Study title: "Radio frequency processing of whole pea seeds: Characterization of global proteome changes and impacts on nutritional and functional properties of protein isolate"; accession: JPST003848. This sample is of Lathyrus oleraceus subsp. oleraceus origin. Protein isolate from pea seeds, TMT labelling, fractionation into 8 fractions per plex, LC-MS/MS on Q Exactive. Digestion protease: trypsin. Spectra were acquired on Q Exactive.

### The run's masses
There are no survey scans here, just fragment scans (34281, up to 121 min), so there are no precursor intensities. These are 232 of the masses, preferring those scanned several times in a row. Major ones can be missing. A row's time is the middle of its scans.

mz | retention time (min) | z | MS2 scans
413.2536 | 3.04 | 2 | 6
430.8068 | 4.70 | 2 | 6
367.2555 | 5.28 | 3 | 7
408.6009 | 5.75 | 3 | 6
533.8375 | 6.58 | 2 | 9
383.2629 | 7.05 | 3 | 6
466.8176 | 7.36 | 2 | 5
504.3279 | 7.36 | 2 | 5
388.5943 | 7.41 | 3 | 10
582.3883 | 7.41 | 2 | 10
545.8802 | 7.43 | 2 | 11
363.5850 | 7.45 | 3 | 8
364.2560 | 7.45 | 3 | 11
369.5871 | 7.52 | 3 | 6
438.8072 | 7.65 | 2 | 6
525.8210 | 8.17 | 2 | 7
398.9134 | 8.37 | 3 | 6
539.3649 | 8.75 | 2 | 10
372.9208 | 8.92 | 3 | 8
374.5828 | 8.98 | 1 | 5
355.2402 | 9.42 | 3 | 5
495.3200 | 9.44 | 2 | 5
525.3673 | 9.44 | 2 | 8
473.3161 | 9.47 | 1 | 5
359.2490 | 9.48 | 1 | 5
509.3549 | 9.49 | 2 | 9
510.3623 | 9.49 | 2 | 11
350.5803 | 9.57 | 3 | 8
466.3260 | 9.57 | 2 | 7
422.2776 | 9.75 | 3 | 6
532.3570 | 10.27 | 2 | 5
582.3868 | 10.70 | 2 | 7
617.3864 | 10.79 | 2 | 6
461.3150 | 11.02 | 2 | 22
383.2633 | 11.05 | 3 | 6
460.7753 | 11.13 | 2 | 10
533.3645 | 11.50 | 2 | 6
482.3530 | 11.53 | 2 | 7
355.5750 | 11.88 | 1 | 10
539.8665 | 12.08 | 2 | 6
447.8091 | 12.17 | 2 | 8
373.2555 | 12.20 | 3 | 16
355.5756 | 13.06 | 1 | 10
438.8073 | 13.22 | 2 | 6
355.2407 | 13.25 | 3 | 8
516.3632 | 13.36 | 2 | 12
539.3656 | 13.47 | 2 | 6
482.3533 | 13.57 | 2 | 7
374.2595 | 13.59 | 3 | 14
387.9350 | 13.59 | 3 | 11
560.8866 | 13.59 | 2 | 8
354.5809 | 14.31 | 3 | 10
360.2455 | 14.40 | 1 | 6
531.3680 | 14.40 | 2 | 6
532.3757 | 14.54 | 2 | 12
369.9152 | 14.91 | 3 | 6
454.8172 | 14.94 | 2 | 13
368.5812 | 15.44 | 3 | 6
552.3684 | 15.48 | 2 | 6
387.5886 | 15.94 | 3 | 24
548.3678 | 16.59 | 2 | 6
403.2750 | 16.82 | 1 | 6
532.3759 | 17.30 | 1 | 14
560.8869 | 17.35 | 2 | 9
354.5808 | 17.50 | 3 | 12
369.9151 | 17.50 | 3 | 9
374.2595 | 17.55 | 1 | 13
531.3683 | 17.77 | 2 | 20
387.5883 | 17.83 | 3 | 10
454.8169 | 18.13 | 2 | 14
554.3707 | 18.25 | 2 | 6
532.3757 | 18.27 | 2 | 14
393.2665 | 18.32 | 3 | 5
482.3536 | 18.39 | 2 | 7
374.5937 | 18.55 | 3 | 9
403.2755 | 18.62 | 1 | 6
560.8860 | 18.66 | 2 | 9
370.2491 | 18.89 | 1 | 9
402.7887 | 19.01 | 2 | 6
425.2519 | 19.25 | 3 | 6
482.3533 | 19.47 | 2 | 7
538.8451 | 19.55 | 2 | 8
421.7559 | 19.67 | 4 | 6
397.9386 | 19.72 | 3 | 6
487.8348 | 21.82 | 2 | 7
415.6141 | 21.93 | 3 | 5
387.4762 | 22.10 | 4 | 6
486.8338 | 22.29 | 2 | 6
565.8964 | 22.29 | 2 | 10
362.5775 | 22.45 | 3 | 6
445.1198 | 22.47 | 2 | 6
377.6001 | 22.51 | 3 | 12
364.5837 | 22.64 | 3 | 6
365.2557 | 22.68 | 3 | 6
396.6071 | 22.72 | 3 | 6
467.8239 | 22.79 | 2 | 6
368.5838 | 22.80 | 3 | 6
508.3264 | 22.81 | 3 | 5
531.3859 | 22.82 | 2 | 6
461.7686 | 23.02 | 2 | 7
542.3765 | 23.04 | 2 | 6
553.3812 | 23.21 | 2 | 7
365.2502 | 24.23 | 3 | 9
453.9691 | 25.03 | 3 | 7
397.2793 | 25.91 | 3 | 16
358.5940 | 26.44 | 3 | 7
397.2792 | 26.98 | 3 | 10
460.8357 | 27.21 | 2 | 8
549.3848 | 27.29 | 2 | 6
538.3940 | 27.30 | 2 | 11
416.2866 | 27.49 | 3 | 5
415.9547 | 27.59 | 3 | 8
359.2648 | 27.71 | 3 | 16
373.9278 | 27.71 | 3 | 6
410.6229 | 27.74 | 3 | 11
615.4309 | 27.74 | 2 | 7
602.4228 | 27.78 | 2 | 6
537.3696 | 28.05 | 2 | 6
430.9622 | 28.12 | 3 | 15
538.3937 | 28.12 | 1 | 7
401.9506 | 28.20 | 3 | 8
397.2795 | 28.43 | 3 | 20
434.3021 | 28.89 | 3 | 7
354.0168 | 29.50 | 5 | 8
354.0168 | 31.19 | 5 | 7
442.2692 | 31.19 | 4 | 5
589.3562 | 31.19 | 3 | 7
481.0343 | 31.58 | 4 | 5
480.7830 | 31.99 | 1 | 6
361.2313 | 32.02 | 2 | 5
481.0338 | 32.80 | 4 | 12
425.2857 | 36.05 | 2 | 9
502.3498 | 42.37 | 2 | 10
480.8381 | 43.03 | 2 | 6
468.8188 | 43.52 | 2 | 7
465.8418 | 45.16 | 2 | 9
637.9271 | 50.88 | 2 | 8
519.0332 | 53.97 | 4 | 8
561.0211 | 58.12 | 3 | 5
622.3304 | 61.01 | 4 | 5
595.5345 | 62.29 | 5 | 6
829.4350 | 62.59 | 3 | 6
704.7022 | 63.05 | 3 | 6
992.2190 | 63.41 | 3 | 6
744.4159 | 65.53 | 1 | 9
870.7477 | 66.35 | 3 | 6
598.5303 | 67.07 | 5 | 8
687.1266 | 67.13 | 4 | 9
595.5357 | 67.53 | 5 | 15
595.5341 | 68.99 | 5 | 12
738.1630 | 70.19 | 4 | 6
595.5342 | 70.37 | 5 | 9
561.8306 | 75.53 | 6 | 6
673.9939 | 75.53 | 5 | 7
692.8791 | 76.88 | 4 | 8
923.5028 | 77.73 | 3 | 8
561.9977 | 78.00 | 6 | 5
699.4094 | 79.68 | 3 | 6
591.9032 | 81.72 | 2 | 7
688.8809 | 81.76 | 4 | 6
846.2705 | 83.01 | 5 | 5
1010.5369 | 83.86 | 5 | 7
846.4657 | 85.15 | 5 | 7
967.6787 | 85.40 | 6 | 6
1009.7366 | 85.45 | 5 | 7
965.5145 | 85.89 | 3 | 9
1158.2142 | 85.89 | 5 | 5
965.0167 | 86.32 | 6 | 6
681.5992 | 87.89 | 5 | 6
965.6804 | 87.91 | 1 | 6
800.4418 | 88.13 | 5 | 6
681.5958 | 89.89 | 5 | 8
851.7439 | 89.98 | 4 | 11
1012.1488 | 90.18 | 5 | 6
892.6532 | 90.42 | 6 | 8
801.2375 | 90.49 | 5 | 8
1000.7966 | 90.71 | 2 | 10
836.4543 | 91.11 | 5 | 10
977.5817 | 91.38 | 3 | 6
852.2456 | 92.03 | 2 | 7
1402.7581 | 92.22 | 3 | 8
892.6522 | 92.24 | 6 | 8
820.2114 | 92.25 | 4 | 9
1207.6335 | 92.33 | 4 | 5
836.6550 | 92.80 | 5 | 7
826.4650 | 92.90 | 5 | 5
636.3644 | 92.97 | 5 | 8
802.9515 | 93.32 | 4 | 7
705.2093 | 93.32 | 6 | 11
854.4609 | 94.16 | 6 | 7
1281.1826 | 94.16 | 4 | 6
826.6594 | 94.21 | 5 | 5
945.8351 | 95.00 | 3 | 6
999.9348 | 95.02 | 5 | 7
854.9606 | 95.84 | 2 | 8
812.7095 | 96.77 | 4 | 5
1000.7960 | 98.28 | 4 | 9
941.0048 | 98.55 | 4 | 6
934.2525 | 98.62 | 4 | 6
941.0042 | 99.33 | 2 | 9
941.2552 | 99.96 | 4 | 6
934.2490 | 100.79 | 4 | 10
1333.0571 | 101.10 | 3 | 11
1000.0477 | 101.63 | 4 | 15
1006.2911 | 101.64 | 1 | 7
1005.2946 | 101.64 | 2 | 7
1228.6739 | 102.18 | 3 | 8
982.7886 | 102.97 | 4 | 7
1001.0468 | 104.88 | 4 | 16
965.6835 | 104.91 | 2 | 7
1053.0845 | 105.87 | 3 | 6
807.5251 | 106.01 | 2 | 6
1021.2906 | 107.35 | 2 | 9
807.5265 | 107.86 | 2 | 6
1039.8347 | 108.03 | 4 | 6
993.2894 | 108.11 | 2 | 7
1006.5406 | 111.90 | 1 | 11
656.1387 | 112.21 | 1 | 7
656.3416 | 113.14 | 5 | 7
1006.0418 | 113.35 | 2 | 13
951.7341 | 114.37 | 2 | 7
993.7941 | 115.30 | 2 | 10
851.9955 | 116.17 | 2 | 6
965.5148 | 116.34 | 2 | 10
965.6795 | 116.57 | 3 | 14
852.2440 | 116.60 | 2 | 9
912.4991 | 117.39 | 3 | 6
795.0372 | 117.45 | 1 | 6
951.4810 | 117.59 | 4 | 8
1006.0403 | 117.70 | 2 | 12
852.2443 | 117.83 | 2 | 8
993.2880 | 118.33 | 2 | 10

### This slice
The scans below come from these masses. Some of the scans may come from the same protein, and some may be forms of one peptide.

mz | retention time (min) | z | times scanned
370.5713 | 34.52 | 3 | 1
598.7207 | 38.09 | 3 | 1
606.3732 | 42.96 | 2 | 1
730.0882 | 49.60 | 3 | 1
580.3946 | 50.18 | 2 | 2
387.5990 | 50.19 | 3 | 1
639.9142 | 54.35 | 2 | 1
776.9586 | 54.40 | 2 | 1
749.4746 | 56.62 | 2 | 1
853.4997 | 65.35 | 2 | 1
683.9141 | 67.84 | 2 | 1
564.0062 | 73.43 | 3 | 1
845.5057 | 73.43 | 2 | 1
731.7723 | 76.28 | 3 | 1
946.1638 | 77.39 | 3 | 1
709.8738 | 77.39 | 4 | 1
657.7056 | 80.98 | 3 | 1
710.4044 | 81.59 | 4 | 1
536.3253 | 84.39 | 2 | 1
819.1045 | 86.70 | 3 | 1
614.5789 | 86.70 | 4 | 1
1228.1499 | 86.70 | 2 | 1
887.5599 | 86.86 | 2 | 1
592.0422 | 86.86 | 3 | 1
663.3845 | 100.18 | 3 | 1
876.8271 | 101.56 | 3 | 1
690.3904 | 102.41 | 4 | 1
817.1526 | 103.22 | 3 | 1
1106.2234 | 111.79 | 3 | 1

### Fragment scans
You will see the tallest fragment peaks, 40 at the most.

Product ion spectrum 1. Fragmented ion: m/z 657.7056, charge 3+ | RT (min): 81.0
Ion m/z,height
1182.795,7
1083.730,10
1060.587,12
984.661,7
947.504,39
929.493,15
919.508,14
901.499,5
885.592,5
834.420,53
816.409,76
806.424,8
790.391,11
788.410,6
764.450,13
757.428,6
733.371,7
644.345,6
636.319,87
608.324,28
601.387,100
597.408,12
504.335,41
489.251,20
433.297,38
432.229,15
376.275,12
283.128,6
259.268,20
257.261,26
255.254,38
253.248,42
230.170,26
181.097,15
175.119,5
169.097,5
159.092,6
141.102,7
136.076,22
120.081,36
Ion assignments:
120.081 → immonium F
136.076 → immonium Y
141.102 → PA-CO internal
169.097 → PA internal
230.170 → cleaved tag
376.275 → y1
432.229 → b2
433.297 → y2
489.251 → b3
504.335 → y3
601.387 → y4
608.324 → a4
636.319 → b4
733.371 → b5
764.450 → y5
806.424 → a6
816.409 → b6-H2O
834.420 → b6
919.508 → a7
929.493 → b7-H2O
947.504 → b7
1060.587 → b8
Assignment: [+229.1629]-SDGFPTLLFYPAGK[+229.1629]
Certainty: 0.99

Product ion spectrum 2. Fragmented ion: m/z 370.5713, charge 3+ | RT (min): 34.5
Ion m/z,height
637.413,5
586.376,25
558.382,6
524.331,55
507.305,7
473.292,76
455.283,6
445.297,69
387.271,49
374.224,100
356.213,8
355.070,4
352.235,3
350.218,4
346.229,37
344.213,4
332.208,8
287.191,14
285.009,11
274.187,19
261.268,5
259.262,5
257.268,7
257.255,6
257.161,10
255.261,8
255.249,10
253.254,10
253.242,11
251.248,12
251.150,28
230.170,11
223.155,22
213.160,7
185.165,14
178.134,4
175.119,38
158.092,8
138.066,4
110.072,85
Ion assignments:
110.072 → immonium H
158.092 → y1-NH3
175.119 → y1
185.165 → VI-CO internal
213.160 → VI internal
223.155 → IH-CO internal
230.170 → cleaved tag
251.150 → IH internal
257.161 → y2-NH3
274.187 → y2
287.191 → b1
346.229 → a2
350.218 → VIH internal
356.213 → b2-H2O
374.224 → b2
387.271 → y3
445.297 → a3
455.283 → b3-H2O
473.292 → b3
507.305 → y4-NH3
524.331 → y4
558.382 → a4
586.376 → b4
637.413 → y5
Assignment: [+229.1629]-GSVIHLVR
Certainty: 0.99

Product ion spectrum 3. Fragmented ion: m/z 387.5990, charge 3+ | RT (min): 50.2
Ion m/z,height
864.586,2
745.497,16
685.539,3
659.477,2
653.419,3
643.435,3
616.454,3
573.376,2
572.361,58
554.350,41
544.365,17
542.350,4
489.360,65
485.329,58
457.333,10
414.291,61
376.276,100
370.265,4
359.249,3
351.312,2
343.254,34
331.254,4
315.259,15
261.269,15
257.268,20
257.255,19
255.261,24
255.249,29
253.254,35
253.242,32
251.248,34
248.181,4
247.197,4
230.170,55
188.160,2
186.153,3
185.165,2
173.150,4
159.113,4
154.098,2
Ion assignments:
230.170 → cleaved tag
315.259 → a1
343.254 → b1
359.249 → y1-NH3
376.276 → y1
414.291 → b2
457.333 → a3
485.329 → b3
489.360 → y2
544.365 → a4
554.350 → b4-H2O
572.361 → b4
653.419 → b5-H2O
Assignment: [+229.1629]-LAASVLK[+229.1629] with an M+1 precursor
Certainty: 0.99

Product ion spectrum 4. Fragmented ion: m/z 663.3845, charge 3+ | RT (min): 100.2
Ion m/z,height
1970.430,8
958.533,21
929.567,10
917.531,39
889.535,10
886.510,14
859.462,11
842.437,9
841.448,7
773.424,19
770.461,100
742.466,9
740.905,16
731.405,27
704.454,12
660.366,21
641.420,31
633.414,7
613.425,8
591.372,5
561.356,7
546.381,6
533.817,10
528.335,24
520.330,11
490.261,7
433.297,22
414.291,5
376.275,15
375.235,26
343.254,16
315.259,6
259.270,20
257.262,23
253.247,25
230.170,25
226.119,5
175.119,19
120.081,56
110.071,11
Ion assignments:
120.081 → immonium F
175.119 → y1
230.170 → cleaved tag
315.259 → a1
343.254 → b1
375.235 → y3
414.291 → b2
490.261 → y4
528.335 → b4
613.425 → a5
641.420 → b5
660.366 → y6
731.405 → y7
742.466 → a6
770.461 → b6
841.448 → y8-H2O
842.437 → y8-NH3
859.462 → y8
889.535 → a7
917.531 → b7
958.533 → y9
Assignment: [+229.1629]-IAGGLEFLVQAGLDSLR
Certainty: 0.99

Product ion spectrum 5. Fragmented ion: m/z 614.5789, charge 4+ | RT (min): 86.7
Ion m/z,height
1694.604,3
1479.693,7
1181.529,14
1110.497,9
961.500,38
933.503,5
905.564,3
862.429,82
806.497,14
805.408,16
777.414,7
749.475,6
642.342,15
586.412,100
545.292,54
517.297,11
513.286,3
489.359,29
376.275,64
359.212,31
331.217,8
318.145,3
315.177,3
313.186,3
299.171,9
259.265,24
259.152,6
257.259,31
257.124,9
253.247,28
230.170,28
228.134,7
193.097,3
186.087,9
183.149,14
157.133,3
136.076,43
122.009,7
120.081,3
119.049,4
Ion assignments:
136.076 → immonium Y
186.087 → NA internal
228.134 → IN internal
230.170 → cleaved tag
257.124 → NAA internal
299.171 → AIN internal
318.145 → PYG internal
331.217 → a1
359.212 → b1
376.275 → y1
489.359 → y2
517.297 → a2
545.292 → b2
586.412 → y3
642.342 → b3
749.475 → y4
777.414 → a4
805.408 → b4
806.497 → y5
862.429 → b5
905.564 → y6
933.503 → a6
961.500 → b6
1110.497 → b7
1181.529 → b8
1479.693 → b11
Assignment: [+229.1629]-EWPYGVC[+45.9877]AINAAVGYPIK[+229.1629]
Certainty: 0.90

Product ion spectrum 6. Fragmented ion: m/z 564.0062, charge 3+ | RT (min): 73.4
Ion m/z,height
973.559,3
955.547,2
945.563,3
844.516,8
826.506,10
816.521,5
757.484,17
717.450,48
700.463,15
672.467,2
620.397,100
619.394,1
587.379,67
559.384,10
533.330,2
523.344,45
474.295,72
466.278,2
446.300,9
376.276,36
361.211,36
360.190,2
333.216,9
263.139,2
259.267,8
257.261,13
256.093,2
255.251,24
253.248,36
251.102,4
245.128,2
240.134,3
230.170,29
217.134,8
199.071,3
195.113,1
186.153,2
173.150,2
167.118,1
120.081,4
Ion assignments:
120.081 → immonium F
167.118 → PP-CO internal
195.113 → PP internal
217.134 → PF-CO internal
230.170 → cleaved tag
245.128 → PF internal
333.216 → a1
361.211 → b1
376.276 → y1
446.300 → a2
474.295 → b2
523.344 → y2
559.384 → a3
587.379 → b3
620.397 → y3
672.467 → a4
700.463 → b4
717.450 → y4
757.484 → b5
816.521 → a6
826.506 → b6-H2O
844.516 → b6
945.563 → a7
955.547 → b7-H2O
973.559 → b7
Assignment: [+229.1629]-MLIIGSEPPFK[+229.1629]
Certainty: 0.99

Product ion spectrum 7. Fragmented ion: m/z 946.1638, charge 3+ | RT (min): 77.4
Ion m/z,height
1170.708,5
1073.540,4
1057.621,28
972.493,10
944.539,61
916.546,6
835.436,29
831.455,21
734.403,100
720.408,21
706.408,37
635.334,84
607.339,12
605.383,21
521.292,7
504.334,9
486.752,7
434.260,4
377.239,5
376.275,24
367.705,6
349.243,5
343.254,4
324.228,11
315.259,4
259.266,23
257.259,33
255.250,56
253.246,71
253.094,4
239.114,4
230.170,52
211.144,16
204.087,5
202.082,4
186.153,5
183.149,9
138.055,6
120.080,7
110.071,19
Ion assignments:
110.071 → immonium H
120.080 → immonium F
183.149 → PL-CO internal
202.082 → SN internal
211.144 → PL internal
230.170 → cleaved tag
239.114 → TH internal
253.094 → HD internal
324.228 → PLL internal
349.243 → a1
376.275 → y1
377.239 → b1
434.260 → b2
486.752 → y6^2
504.334 → y2
521.292 → b3
605.383 → y3
607.339 → a4
635.334 → b4
706.408 → a5
720.408 → y4
734.403 → b5
831.455 → b6
835.436 → y5
916.546 → a7
944.539 → b7
972.493 → y6
1057.621 → b8
1073.540 → y7
1170.708 → b9
Assignment: [+229.1629]-FGSNVPLLLMNSFNTHDDTQK[+229.1629]
Certainty: 0.99

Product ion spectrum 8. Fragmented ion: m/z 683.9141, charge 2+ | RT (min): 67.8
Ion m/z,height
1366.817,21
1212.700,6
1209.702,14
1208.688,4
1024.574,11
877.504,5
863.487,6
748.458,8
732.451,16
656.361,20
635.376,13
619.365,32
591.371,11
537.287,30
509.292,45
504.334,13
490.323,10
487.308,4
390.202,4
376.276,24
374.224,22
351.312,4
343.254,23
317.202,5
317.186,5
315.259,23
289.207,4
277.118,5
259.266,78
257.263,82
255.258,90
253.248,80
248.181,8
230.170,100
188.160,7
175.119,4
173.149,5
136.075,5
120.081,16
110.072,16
Ion assignments:
120.081 → immonium F
230.170 → cleaved tag
315.259 → a1
343.254 → b1
376.276 → y1
390.202 → FEL internal
487.308 → y2-NH3
490.323 → b2
504.334 → y2
591.371 → a3
619.365 → b3
635.376 → y3
732.451 → b4
748.458 → y4
863.487 → b5
877.504 → y5
1024.574 → y6
1366.817 → precursor
Assignment: [+229.1629]-IFELMQK[+229.1629]
Certainty: 0.99

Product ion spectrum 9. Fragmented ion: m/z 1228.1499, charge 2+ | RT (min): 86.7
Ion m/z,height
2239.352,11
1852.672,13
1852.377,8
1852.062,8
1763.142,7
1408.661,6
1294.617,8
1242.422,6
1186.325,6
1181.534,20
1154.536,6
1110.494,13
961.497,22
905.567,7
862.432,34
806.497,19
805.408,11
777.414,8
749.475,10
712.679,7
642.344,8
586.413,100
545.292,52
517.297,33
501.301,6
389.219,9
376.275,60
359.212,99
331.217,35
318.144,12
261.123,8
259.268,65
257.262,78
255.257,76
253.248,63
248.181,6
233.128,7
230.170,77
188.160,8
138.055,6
Same neutral mass as scan 5, at another charge and at about the same time. Shared peaks include that scan's b6, b7, b8, y1, y3, y4, y5 and y6.
Ion assignments:
230.170 → cleaved tag
233.128 → PY-CO internal
261.123 → PY internal
318.144 → PYG internal
331.217 → a1
359.212 → b1
376.275 → y1
517.297 → a2
545.292 → b2
586.413 → y3
642.344 → b3
749.475 → y4
777.414 → a4
805.408 → b4
806.497 → y5
862.432 → b5
905.567 → y6
961.497 → b6
1110.494 → b7
1181.534 → b8
1294.617 → b9
1408.661 → b10
Assignment: [+229.1629]-EWPYGVC[+45.9877]AINAAVGYPIK[+229.1629]
Certainty: 0.90

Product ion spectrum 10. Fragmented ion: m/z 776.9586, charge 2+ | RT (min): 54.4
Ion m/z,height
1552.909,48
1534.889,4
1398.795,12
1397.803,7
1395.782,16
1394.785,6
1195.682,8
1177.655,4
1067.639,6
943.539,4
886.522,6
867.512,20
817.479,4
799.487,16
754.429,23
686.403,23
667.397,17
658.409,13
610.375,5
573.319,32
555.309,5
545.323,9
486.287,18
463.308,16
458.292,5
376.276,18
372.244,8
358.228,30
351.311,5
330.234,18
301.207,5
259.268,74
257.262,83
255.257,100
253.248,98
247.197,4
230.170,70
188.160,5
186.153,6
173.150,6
Ion assignments:
230.170 → cleaved tag
301.207 → b1
372.244 → b2
376.276 → y1
463.308 → y2
817.479 → b6
1552.909 → precursor
Assignment: [+229.1629]-AAIANFVSSSK[+229.1629]
Certainty: 0.90

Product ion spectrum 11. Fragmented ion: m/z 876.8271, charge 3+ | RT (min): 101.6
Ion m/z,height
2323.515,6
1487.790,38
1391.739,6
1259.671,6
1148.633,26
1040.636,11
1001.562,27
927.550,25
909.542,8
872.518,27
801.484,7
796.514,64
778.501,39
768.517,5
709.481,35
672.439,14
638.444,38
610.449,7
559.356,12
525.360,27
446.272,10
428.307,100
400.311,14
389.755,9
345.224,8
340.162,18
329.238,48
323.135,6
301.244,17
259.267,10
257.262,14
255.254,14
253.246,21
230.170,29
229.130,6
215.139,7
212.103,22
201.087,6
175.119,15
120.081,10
Ion assignments:
120.081 → immonium F
175.119 → y1
201.087 → EA internal
212.103 → PN internal
215.139 → LT internal
230.170 → cleaved tag
301.244 → a1
329.238 → b1
340.162 → PNQ internal
345.224 → y3
400.311 → a2
428.307 → b2
446.272 → y4
525.360 → b3
559.356 → y5
610.449 → a4
638.444 → b4
672.439 → y6
709.481 → b5
768.517 → a6
778.501 → b6-H2O
796.514 → b6
801.484 → y7
872.518 → y8
909.542 → b7-H2O
927.550 → b7
1001.562 → y9
1040.636 → b8
1148.633 → y10
1259.671 → y11-NH3
1487.790 → y13
Assignment: [+229.1629]-VVPLASMLTPNQFEAELLTGLR
Certainty: 0.99

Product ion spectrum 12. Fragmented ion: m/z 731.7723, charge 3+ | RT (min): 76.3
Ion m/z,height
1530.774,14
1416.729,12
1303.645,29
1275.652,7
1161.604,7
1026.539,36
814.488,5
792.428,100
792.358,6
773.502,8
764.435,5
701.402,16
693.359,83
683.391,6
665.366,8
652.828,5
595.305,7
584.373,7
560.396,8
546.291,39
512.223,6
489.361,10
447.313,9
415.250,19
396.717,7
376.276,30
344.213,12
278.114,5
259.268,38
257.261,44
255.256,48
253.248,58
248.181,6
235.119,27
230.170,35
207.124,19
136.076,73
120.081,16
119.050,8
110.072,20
Ion assignments:
110.072 → immonium H
230.170 → cleaved tag
376.276 → y1
447.313 → y2
584.373 → y3
683.391 → b5-H2O
701.402 → b5
814.488 → b6
Assignment: [+229.1629]-GALETLVSALTPINHAK[+229.1629]
Certainty: 0.90

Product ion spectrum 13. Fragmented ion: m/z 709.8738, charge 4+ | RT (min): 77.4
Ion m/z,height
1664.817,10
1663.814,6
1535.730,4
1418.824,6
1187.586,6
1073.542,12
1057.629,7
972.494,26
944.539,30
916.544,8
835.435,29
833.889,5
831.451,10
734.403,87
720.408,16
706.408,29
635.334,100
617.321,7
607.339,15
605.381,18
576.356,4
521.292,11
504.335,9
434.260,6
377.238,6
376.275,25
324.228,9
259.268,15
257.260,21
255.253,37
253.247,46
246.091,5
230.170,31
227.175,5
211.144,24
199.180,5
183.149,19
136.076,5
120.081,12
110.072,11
Same neutral mass as scan 7, at another charge and at about the same time. Shared peaks include that scan's b8, y1, y2, y3, y4, y5, y6 and y7.
Ion assignments:
110.072 → immonium H
120.081 → immonium F
183.149 → PL-CO internal
199.180 → LL-CO internal
211.144 → PL internal
227.175 → LL internal
230.170 → cleaved tag
246.091 → MN internal
324.228 → PLL internal
376.275 → y1
377.238 → b1
434.260 → b2
504.335 → y2
521.292 → b3
605.381 → y3
607.339 → a4
617.321 → b4-H2O
635.334 → b4
706.408 → a5
720.408 → y4
734.403 → b5
831.451 → b6
833.889 → y12^2
835.435 → y5
916.544 → a7
944.539 → b7
972.494 → y6
1057.629 → b8
1073.542 → y7
1187.586 → y8
1535.730 → y11
Assignment: [+229.1629]-FGSNVPLLLMNSFNTHDDTQK[+229.1629]
Certainty: 0.99

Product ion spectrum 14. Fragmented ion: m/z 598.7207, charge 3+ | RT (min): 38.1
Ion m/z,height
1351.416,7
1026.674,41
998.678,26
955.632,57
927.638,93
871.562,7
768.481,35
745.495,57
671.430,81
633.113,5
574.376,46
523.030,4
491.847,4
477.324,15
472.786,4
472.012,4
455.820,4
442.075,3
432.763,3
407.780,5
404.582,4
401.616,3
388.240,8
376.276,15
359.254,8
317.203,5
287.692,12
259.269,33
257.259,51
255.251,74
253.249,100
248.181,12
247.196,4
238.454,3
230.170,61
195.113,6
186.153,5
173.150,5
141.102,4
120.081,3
Ion assignments:
195.113 → PP internal
230.170 → cleaved tag
287.692 → y3^2
317.203 → b1
376.276 → y1
388.240 → b2
477.324 → y2
574.376 → y3
671.430 → y4
745.495 → b3
768.481 → y5
927.638 → a5
955.632 → b5
998.678 → a6
1026.674 → b6
Assignment: [+229.1629]-SAK[+229.1629]PIAPPPTK[+229.1629]
Certainty: 0.99

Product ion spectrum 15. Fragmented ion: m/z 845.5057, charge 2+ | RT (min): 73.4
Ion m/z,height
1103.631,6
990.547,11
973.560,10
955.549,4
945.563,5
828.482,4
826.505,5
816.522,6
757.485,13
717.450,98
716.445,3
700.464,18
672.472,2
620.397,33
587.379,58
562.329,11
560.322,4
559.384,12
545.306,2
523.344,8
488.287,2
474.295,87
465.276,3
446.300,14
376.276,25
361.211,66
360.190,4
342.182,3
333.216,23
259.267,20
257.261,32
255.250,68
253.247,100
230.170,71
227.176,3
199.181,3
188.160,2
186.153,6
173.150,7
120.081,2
Same neutral mass as scan 6, in a different charge state and at about the same time. Recurring here: scan 6's b3, b4, b5, b7, y1, y2, y3 and y4.
Ion assignments:
120.081 → immonium F
199.181 → LI-CO internal
227.176 → LI internal
230.170 → cleaved tag
333.216 → a1
342.182 → PPF internal
361.211 → b1
376.276 → y1
446.300 → a2
474.295 → b2
523.344 → y2
559.384 → a3
587.379 → b3
620.397 → y3
672.472 → a4
700.464 → b4
717.450 → y4
757.485 → b5
826.505 → b6-H2O
828.482 → y5-H2O
945.563 → a7
955.549 → b7-H2O
973.560 → b7
990.547 → y7
1103.631 → y8
Assignment: [+229.1629]-MLIIGSEPPFK[+229.1629]
Certainty: 0.99

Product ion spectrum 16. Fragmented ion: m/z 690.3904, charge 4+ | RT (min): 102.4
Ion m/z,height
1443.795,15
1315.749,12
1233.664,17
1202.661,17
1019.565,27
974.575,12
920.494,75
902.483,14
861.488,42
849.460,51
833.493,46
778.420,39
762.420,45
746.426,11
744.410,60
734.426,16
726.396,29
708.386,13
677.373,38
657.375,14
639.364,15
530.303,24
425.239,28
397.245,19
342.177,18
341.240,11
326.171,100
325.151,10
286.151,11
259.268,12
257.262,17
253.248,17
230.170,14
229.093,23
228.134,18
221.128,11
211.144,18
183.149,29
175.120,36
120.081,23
Ion assignments: no assignments
Assignment: no reliable match

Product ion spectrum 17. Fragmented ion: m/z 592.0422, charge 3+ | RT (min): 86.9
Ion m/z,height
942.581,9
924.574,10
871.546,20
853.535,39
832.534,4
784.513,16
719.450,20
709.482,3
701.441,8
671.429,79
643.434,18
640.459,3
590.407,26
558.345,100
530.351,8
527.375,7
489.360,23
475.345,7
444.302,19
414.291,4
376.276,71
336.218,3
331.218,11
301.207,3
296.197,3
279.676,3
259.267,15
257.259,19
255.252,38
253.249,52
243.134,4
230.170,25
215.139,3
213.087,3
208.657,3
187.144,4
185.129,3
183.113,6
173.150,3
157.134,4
Ion assignments:
157.134 → AL-CO internal
185.129 → AL internal
187.144 → TI-CO internal
215.139 → TI internal
230.170 → cleaved tag
243.134 → LE internal
331.218 → b1
376.276 → y1
444.302 → b2
489.360 → y2
530.351 → a3
558.345 → b3
590.407 → y3
643.434 → a4
671.429 → b4
701.441 → y4-H2O
719.450 → y4
784.513 → b5
832.534 → y5
853.535 → b6-H2O
871.546 → b6
924.574 → b7-H2O
942.581 → b7
Assignment: [+229.1629]-TINLLSALETIK[+229.1629]
Certainty: 0.99

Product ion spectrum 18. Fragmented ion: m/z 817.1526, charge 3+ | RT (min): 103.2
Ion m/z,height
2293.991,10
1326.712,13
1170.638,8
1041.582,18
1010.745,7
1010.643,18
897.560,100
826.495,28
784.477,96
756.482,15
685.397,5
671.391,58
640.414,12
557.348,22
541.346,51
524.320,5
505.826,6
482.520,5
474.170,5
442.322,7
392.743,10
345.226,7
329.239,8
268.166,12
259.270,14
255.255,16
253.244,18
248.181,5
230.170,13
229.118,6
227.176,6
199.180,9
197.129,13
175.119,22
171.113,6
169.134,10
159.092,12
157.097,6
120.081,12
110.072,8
Ion assignments:
157.097 → GV internal
159.092 → immonium W
169.134 → VP-CO internal
171.113 → LG internal
175.119 → y1
197.129 → VP internal
199.180 → LL-CO internal
227.176 → LL internal
229.118 → LD internal
230.170 → cleaved tag
268.166 → PVA internal
329.239 → b1
345.226 → y3
442.322 → b2
524.320 → y5-NH3
541.346 → y5
557.348 → b3
640.414 → y6
671.391 → b4
756.482 → a5
784.477 → b5
826.495 → y7
897.560 → b6
1010.643 → b7
1041.582 → y9
1170.638 → y10
1326.712 → y12
Assignment: [+229.1629]-VLDNLLILGVESQWVPVAVR
Certainty: 0.99

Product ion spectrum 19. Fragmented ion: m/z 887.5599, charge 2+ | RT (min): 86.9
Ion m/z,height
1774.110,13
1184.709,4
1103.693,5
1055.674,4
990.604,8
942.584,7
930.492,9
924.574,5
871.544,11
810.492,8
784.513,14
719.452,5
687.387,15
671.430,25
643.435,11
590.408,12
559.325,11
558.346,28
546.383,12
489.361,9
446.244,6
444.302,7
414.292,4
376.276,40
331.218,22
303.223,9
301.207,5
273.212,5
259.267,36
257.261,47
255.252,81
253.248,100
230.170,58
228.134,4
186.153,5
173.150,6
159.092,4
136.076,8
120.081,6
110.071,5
Same neutral mass as scan 17, at another charge and at about the same time. The peaks in common include scan 17's b4, b5, b6, b7, y1, y2, y3 and y4.
Ion assignments:
230.170 → cleaved tag
303.223 → a1
331.218 → b1
376.276 → y1
444.302 → b2
489.361 → y2
558.346 → b3
590.408 → y3
643.435 → a4
671.430 → b4
719.452 → y4
784.513 → b5
871.544 → b6
924.574 → b7-H2O
942.584 → b7
990.604 → y7
1055.674 → b8
1103.693 → y8
1184.709 → b9
1774.110 → precursor
Assignment: [+229.1629]-TINLLSALETIK[+229.1629]
Certainty: 0.99

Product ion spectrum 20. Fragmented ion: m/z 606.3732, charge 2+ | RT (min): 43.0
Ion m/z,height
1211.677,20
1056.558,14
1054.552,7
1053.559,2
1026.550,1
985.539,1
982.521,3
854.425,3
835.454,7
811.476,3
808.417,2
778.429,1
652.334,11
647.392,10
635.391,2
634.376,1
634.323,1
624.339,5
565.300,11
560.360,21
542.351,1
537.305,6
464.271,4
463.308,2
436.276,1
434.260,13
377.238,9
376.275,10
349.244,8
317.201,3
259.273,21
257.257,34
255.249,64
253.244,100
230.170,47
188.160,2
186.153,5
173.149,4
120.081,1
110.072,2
Ion assignments:
120.081 → immonium F
230.170 → cleaved tag
317.201 → b1
376.275 → y1
436.276 → a2
464.271 → b2
560.360 → y3-H2O
634.376 → b4
635.391 → y4
Assignment: [+229.1629]-SFIGTTK[+229.1629]
Certainty: 0.90
Probable co-eluting peptide: [+229.1629]-FGMSPSK[+229.1629] (2+, m/z 606.35): b2 434.260, y2 463.308, b3 565.300, y4 647.392, b4 652.334, y5 778.429, y6 835.454

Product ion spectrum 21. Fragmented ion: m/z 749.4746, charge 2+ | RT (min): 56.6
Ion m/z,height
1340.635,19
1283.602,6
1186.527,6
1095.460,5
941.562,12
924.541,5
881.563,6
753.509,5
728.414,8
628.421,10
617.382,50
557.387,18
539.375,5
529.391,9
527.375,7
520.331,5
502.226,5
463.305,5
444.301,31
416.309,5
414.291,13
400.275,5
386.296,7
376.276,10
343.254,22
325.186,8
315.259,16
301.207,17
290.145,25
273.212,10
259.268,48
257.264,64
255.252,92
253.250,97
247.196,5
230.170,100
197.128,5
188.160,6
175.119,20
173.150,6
Ion assignments:
230.170 → cleaved tag
315.259 → a1
325.186 → PVQ internal
343.254 → b1
376.276 → y1
416.309 → a2
444.301 → b2
463.305 → y2
520.331 → y3
529.391 → a3
539.375 → b3-H2O
557.387 → b3
617.382 → y4
728.414 → y5-NH3
753.509 → b5
881.563 → b6
924.541 → y7-NH3
941.562 → y7
Assignment: [+229.1629]-LTLPVQPGSK[+229.1629]
Certainty: 0.99

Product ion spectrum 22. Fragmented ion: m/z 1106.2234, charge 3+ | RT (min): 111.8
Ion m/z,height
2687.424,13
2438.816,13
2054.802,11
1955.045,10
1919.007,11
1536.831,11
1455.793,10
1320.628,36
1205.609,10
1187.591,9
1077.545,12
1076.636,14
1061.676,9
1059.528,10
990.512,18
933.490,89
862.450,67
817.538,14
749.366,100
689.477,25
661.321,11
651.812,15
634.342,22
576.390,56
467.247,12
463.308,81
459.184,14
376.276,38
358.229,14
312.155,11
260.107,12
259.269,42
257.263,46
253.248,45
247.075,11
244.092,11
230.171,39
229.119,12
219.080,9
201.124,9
Ion assignments:
201.124 → SI internal
219.080 → DM-CO internal
229.119 → DL internal
230.171 → cleaved tag
244.092 → QD internal
247.075 → DM internal
260.107 → MQ internal
358.229 → b1
376.276 → y1
463.308 → y2
576.390 → y3
634.342 → b3
689.477 → y4
749.366 → b4
817.538 → y5
862.450 → b5
933.490 → b6
990.512 → b7
1059.528 → b8-H2O
1076.636 → y7
1077.545 → b8
1187.591 → b9-H2O
1205.609 → b9
1320.628 → b10
1536.831 → y11
Assignment: [+229.1629]-QFEDLAGSQDMESIVETMMQQLLSK[+229.1629]
Certainty: 0.99

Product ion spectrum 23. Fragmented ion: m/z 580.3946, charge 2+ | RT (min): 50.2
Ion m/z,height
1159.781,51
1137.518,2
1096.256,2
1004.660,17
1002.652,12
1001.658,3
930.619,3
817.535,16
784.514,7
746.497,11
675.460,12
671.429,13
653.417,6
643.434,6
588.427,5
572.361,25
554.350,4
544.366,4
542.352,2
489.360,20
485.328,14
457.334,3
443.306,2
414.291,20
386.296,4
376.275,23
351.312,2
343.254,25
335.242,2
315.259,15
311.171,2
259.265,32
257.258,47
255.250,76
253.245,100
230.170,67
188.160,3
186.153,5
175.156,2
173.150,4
Ion assignments:
230.170 → cleaved tag
315.259 → a1
343.254 → b1
376.275 → y1
386.296 → a2
414.291 → b2
457.334 → a3
485.328 → b3
489.360 → y2
544.366 → a4
554.350 → b4-H2O
572.361 → b4
588.427 → y3
643.434 → a5
653.417 → b5-H2O
671.429 → b5
675.460 → y4
746.497 → y5
784.514 → b6
817.535 → y6
1159.781 → precursor
Assignment: [+229.1629]-LAASVLK[+229.1629]
Certainty: 0.99

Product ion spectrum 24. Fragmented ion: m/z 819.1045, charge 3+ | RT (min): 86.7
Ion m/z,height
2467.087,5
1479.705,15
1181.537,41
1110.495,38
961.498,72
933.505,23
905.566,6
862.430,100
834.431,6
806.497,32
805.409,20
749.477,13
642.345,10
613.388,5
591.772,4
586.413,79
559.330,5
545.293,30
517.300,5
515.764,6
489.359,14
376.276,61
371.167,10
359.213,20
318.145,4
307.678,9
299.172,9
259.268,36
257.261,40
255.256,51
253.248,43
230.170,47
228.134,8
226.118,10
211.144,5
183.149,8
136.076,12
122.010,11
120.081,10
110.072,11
Same neutral mass as scan 5, at another charge and at about the same time. Shared peaks include that scan's b8, b11, y1, y2, y3, y4, y5 and y6.
Ion assignments:
136.076 → immonium Y
183.149 → PI-CO internal
211.144 → PI internal
228.134 → IN internal
230.170 → cleaved tag
299.172 → AIN internal
318.145 → PYG internal
359.213 → b1
376.276 → y1
489.359 → y2
517.300 → a2
545.293 → b2
586.413 → y3
642.345 → b3
749.477 → y4
805.409 → b4
806.497 → y5
834.431 → a5
862.430 → b5
905.566 → y6
933.505 → a6
961.498 → b6
1110.495 → b7
1181.537 → b8
1479.705 → b11
Assignment: [+229.1629]-EWPYGVC[+45.9877]AINAAVGYPIK[+229.1629]
Certainty: 0.90

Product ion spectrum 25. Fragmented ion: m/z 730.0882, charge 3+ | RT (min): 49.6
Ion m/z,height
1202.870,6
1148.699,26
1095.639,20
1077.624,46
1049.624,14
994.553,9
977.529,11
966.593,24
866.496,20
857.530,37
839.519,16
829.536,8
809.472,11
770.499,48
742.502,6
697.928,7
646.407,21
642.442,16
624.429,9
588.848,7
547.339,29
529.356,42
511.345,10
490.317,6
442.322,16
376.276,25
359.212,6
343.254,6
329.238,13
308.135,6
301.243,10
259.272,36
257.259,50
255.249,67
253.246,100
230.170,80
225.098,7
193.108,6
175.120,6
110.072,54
Ion assignments:
110.072 → immonium H
225.098 → SH internal
230.170 → cleaved tag
301.243 → a1
329.238 → b1
376.276 → y1
442.322 → b2
490.317 → y2
511.345 → b3-H2O
529.356 → b3
547.339 → y3
588.848 → b9-H2O^2
624.429 → b4-H2O
642.442 → b4
646.407 → y4
742.502 → a5
770.499 → b5
809.472 → y5
829.536 → a6
839.519 → b6-H2O
857.530 → b6
866.496 → y6
977.529 → y7-NH3
994.553 → y7
1077.624 → b8-H2O
1095.639 → b8
Assignment: [+229.1629]-VLSIQSHTVQGYVGNK[+229.1629]
Certainty: 0.99

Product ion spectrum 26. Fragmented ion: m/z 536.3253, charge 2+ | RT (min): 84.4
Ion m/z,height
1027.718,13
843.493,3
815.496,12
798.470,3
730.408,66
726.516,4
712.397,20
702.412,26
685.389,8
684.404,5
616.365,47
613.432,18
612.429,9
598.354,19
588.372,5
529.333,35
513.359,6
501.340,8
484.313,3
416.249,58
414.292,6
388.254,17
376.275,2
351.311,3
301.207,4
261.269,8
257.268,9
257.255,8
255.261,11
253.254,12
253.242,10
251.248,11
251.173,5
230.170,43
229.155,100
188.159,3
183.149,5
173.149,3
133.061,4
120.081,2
Ion assignments:
229.155 → y2
230.170 → cleaved tag
388.254 → a1
416.249 → b1
501.340 → a2
529.333 → b2
588.372 → a3
598.354 → b3-H2O
616.365 → b3
702.412 → a4
712.397 → b4-H2O
730.408 → b4
815.496 → a5
843.493 → b5
Assignment: [+229.1629]-WISNLPL
Certainty: 0.98

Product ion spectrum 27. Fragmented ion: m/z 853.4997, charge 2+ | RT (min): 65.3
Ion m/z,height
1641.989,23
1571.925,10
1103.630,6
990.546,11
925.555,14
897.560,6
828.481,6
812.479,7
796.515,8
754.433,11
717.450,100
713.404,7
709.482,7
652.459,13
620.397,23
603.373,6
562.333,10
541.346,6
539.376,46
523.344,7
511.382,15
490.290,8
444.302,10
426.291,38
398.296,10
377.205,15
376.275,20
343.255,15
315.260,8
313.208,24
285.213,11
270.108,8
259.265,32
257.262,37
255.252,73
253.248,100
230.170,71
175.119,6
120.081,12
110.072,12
Compared with scan 15, this peptide measures about 15.99 Da heavier. The peaks in common include scan 15's y1, y2, y3, y4, y7 and y8. Shifted by that mass: that scan's b1 to 377.205, b2 to 490.290, b3 to 603.373.
Ion assignments:
120.081 → immonium F
230.170 → cleaved tag
376.275 → y1
377.205 → b1
426.291 → b2-CH4SO
490.290 → b2
523.344 → y2
539.376 → b3-CH4SO
603.373 → b3
620.397 → y3
652.459 → b4-CH4SO
709.482 → b5-CH4SO
717.450 → y4
796.515 → b6-CH4SO
828.481 → y5-H2O
925.555 → b7-CH4SO
990.546 → y7
1103.630 → y8
Assignment: [+229.1629]-M[+15.9949]LIIGSEPPFK[+229.1629]
Certainty: 0.99

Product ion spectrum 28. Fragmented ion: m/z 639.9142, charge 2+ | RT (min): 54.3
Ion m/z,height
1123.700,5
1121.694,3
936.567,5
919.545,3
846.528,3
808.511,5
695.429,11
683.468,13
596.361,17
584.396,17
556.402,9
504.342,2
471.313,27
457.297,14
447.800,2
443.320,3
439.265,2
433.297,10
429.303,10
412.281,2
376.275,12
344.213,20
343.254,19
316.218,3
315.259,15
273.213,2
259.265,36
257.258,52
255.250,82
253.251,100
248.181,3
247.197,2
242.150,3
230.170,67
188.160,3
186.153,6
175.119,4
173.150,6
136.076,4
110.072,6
Ion assignments:
136.076 → immonium Y
230.170 → cleaved tag
315.259 → a1
343.254 → b1
376.275 → y1
433.297 → y2
443.320 → a2
471.313 → b2
556.402 → a3
584.396 → b3
596.361 → y3
683.468 → b4
695.429 → y4
808.511 → y5
846.528 → b5
919.545 → y6-NH3
936.567 → y6
Assignment: [+229.1629]-LQIVYGK[+229.1629]
Certainty: 0.99

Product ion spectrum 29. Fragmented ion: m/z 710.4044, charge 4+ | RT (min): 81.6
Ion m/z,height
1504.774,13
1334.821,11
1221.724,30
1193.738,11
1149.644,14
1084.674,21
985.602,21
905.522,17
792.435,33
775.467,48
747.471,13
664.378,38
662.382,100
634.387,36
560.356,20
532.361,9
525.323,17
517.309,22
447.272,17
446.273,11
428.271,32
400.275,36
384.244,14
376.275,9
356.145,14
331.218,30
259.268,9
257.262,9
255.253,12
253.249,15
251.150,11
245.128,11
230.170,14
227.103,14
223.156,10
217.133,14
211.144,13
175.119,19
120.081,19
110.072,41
Ion assignments:
110.072 → immonium H
120.081 → immonium F
175.119 → y1
211.144 → IP internal
217.133 → PF-CO internal
223.156 → HI-CO internal
227.103 → PE internal
230.170 → cleaved tag
245.128 → PF internal
251.150 → HI internal
331.218 → b1
356.145 → PEE internal
400.275 → a2
428.271 → b2
446.273 → y4
447.272 → PLVH internal
517.309 → y5
525.323 → b3
560.356 → PLVHL internal
634.387 → a4
662.382 → b4
664.378 → y6
747.471 → a5
775.467 → b5
792.435 → y7
905.522 → y8
985.602 → b7
1084.674 → b8
1149.644 → y10
1193.738 → a9
1221.724 → b9
1334.821 → b10
1504.774 → y13
Assignment: [+229.1629]-TPPHIPLVHLPEEPFLQFASALR
Certainty: 0.99

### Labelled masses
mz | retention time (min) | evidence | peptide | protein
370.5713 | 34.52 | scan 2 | [+229.1629]-GSVIHLVR | Chalcone isomerase domain-containing protein (A0A9D4XV48)
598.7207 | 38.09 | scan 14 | [+229.1629]-SAK[+229.1629]PIAPPPTK[+229.1629] | PURA
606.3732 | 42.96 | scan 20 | [+229.1629]-SFIGTTK[+229.1629] | PURA
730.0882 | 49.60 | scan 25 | [+229.1629]-VLSIQSHTVQGYVGNK[+229.1629] | pyridoxal kinase (A0A9D4Y9M6)
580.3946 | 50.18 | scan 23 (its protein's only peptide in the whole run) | [+229.1629]-LAASVLK[+229.1629] | Ribosomal protein L19 (A0A9D4XQP2) (rests on one peptide)
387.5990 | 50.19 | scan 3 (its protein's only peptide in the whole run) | [+229.1629]-LAASVLK[+229.1629] with an M+1 precursor | Ribosomal protein L19 (A0A9D4XQP2) (rests on one peptide)
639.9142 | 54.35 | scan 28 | [+229.1629]-LQIVYGK[+229.1629] | Chalcone isomerase domain-containing protein (A0A9D4XV48)
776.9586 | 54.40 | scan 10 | [+229.1629]-AAIANFVSSSK[+229.1629] | Protein disulfide-isomerase (A0A9D4VVN5)
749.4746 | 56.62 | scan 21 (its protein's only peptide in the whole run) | [+229.1629]-LTLPVQPGSK[+229.1629] | 3-oxo-5-alpha-steroid 4-dehydrogenase C-terminal domain-containing protein (A0A9D4Y6G0) (rests on one peptide)
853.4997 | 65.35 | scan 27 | [+229.1629]-M[+15.9949]LIIGSEPPFK[+229.1629] | Elongation factor 1-gamma (A0A9D4X517)
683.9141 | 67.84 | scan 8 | [+229.1629]-IFELMQK[+229.1629] | Uncharacterized protein (A0A9D5ASS7)
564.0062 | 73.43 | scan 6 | [+229.1629]-MLIIGSEPPFK[+229.1629] | Elongation factor 1-gamma (A0A9D4X517)
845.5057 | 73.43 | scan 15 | [+229.1629]-MLIIGSEPPFK[+229.1629] | Elongation factor 1-gamma (A0A9D4X517)
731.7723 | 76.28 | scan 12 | [+229.1629]-GALETLVSALTPINHAK[+229.1629] | Golgin candidate 6 (A0A9D5BEQ3)
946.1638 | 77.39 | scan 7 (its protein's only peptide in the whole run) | [+229.1629]-FGSNVPLLLMNSFNTHDDTQK[+229.1629] | UTP--glucose-1-phosphate uridylyltransferase (A0A9D4WWS8) (rests on one peptide)
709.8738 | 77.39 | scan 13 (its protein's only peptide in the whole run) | [+229.1629]-FGSNVPLLLMNSFNTHDDTQK[+229.1629] | UTP--glucose-1-phosphate uridylyltransferase (A0A9D4WWS8) (rests on one peptide)
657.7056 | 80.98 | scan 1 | [+229.1629]-SDGFPTLLFYPAGK[+229.1629] | Protein disulfide-isomerase (A0A9D4VVN5)
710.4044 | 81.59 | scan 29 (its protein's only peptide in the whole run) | [+229.1629]-TPPHIPLVHLPEEPFLQFASALR | Reticulon-like protein (A0A9D4XIC9) (rests on one peptide)
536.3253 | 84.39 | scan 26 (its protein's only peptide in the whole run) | [+229.1629]-WISNLPL | Uncharacterized protein (A0A9D5A1A4) (rests on one peptide)
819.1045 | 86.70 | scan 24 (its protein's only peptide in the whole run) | [+229.1629]-EWPYGVC[+45.9877]AINAAVGYPIK[+229.1629] | Uncharacterized protein (A0A9D4VK09) (rests on one peptide)
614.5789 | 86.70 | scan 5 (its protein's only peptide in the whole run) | [+229.1629]-EWPYGVC[+45.9877]AINAAVGYPIK[+229.1629] | Uncharacterized protein (A0A9D4VK09) (rests on one peptide)
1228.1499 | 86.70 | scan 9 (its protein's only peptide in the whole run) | [+229.1629]-EWPYGVC[+45.9877]AINAAVGYPIK[+229.1629] | Uncharacterized protein (A0A9D4VK09) (rests on one peptide)
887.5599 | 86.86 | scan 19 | [+229.1629]-TINLLSALETIK[+229.1629] | Golgin candidate 6 (A0A9D5BEQ3)
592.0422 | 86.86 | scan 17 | [+229.1629]-TINLLSALETIK[+229.1629] | Golgin candidate 6 (A0A9D5BEQ3)
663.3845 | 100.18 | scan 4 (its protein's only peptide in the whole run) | [+229.1629]-IAGGLEFLVQAGLDSLR | Acidic leucine-rich nuclear phosphoprotein 32-related protein (A0A9D4XG68) (rests on one peptide)
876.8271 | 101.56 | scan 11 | [+229.1629]-VVPLASMLTPNQFEAELLTGLR | pyridoxal kinase (A0A9D4Y9M6)
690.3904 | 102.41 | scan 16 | unlabelled | -
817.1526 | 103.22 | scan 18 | [+229.1629]-VLDNLLILGVESQWVPVAVR | Golgin candidate 6 (A0A9D5BEQ3)
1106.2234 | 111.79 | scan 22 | [+229.1629]-QFEDLAGSQDMESIVETMMQQLLSK[+229.1629] | Uncharacterized protein (A0A9D5ASS7)

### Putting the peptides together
- Scans 1 and 10: 2 peptides of Protein disulfide-isomerase (KIW84_076133, A0A9D4VVN5). These scans cover residues 298-308 and 508-521 of its 583 residues.
- Scans 2 and 28: 2 peptides of Chalcone isomerase domain-containing protein (KIW84_032202, A0A9D4XV48). These scans cover residues 167-173 and 219-226 of its 281 residues.
- Scans 8 and 22: 2 peptides of Uncharacterized protein (KIW84_042216, A0A9D5ASS7). These scans cover residues 119-143 and 200-206 of its 248 residues.
- Scans 11 and 25: 2 peptides of pyridoxal kinase (KIW84_021346, A0A9D4Y9M6). These scans cover residues 17-32 and 146-167 of its 308 residues.
- Scans 12, 17, 18 and 19: 3 peptides of Golgin candidate 6 (KIW84_011357, A0A9D5BEQ3). These scans cover residues 90-106, 281-292 and 321-340 of its 917 residues.
- Scans 14 and 20: 2 peptides of Adenylosuccinate synthetase, chloroplastic (PURA, A0A9D5AYP6). These scans cover residues 37-47 and 186-192 of its 486 residues.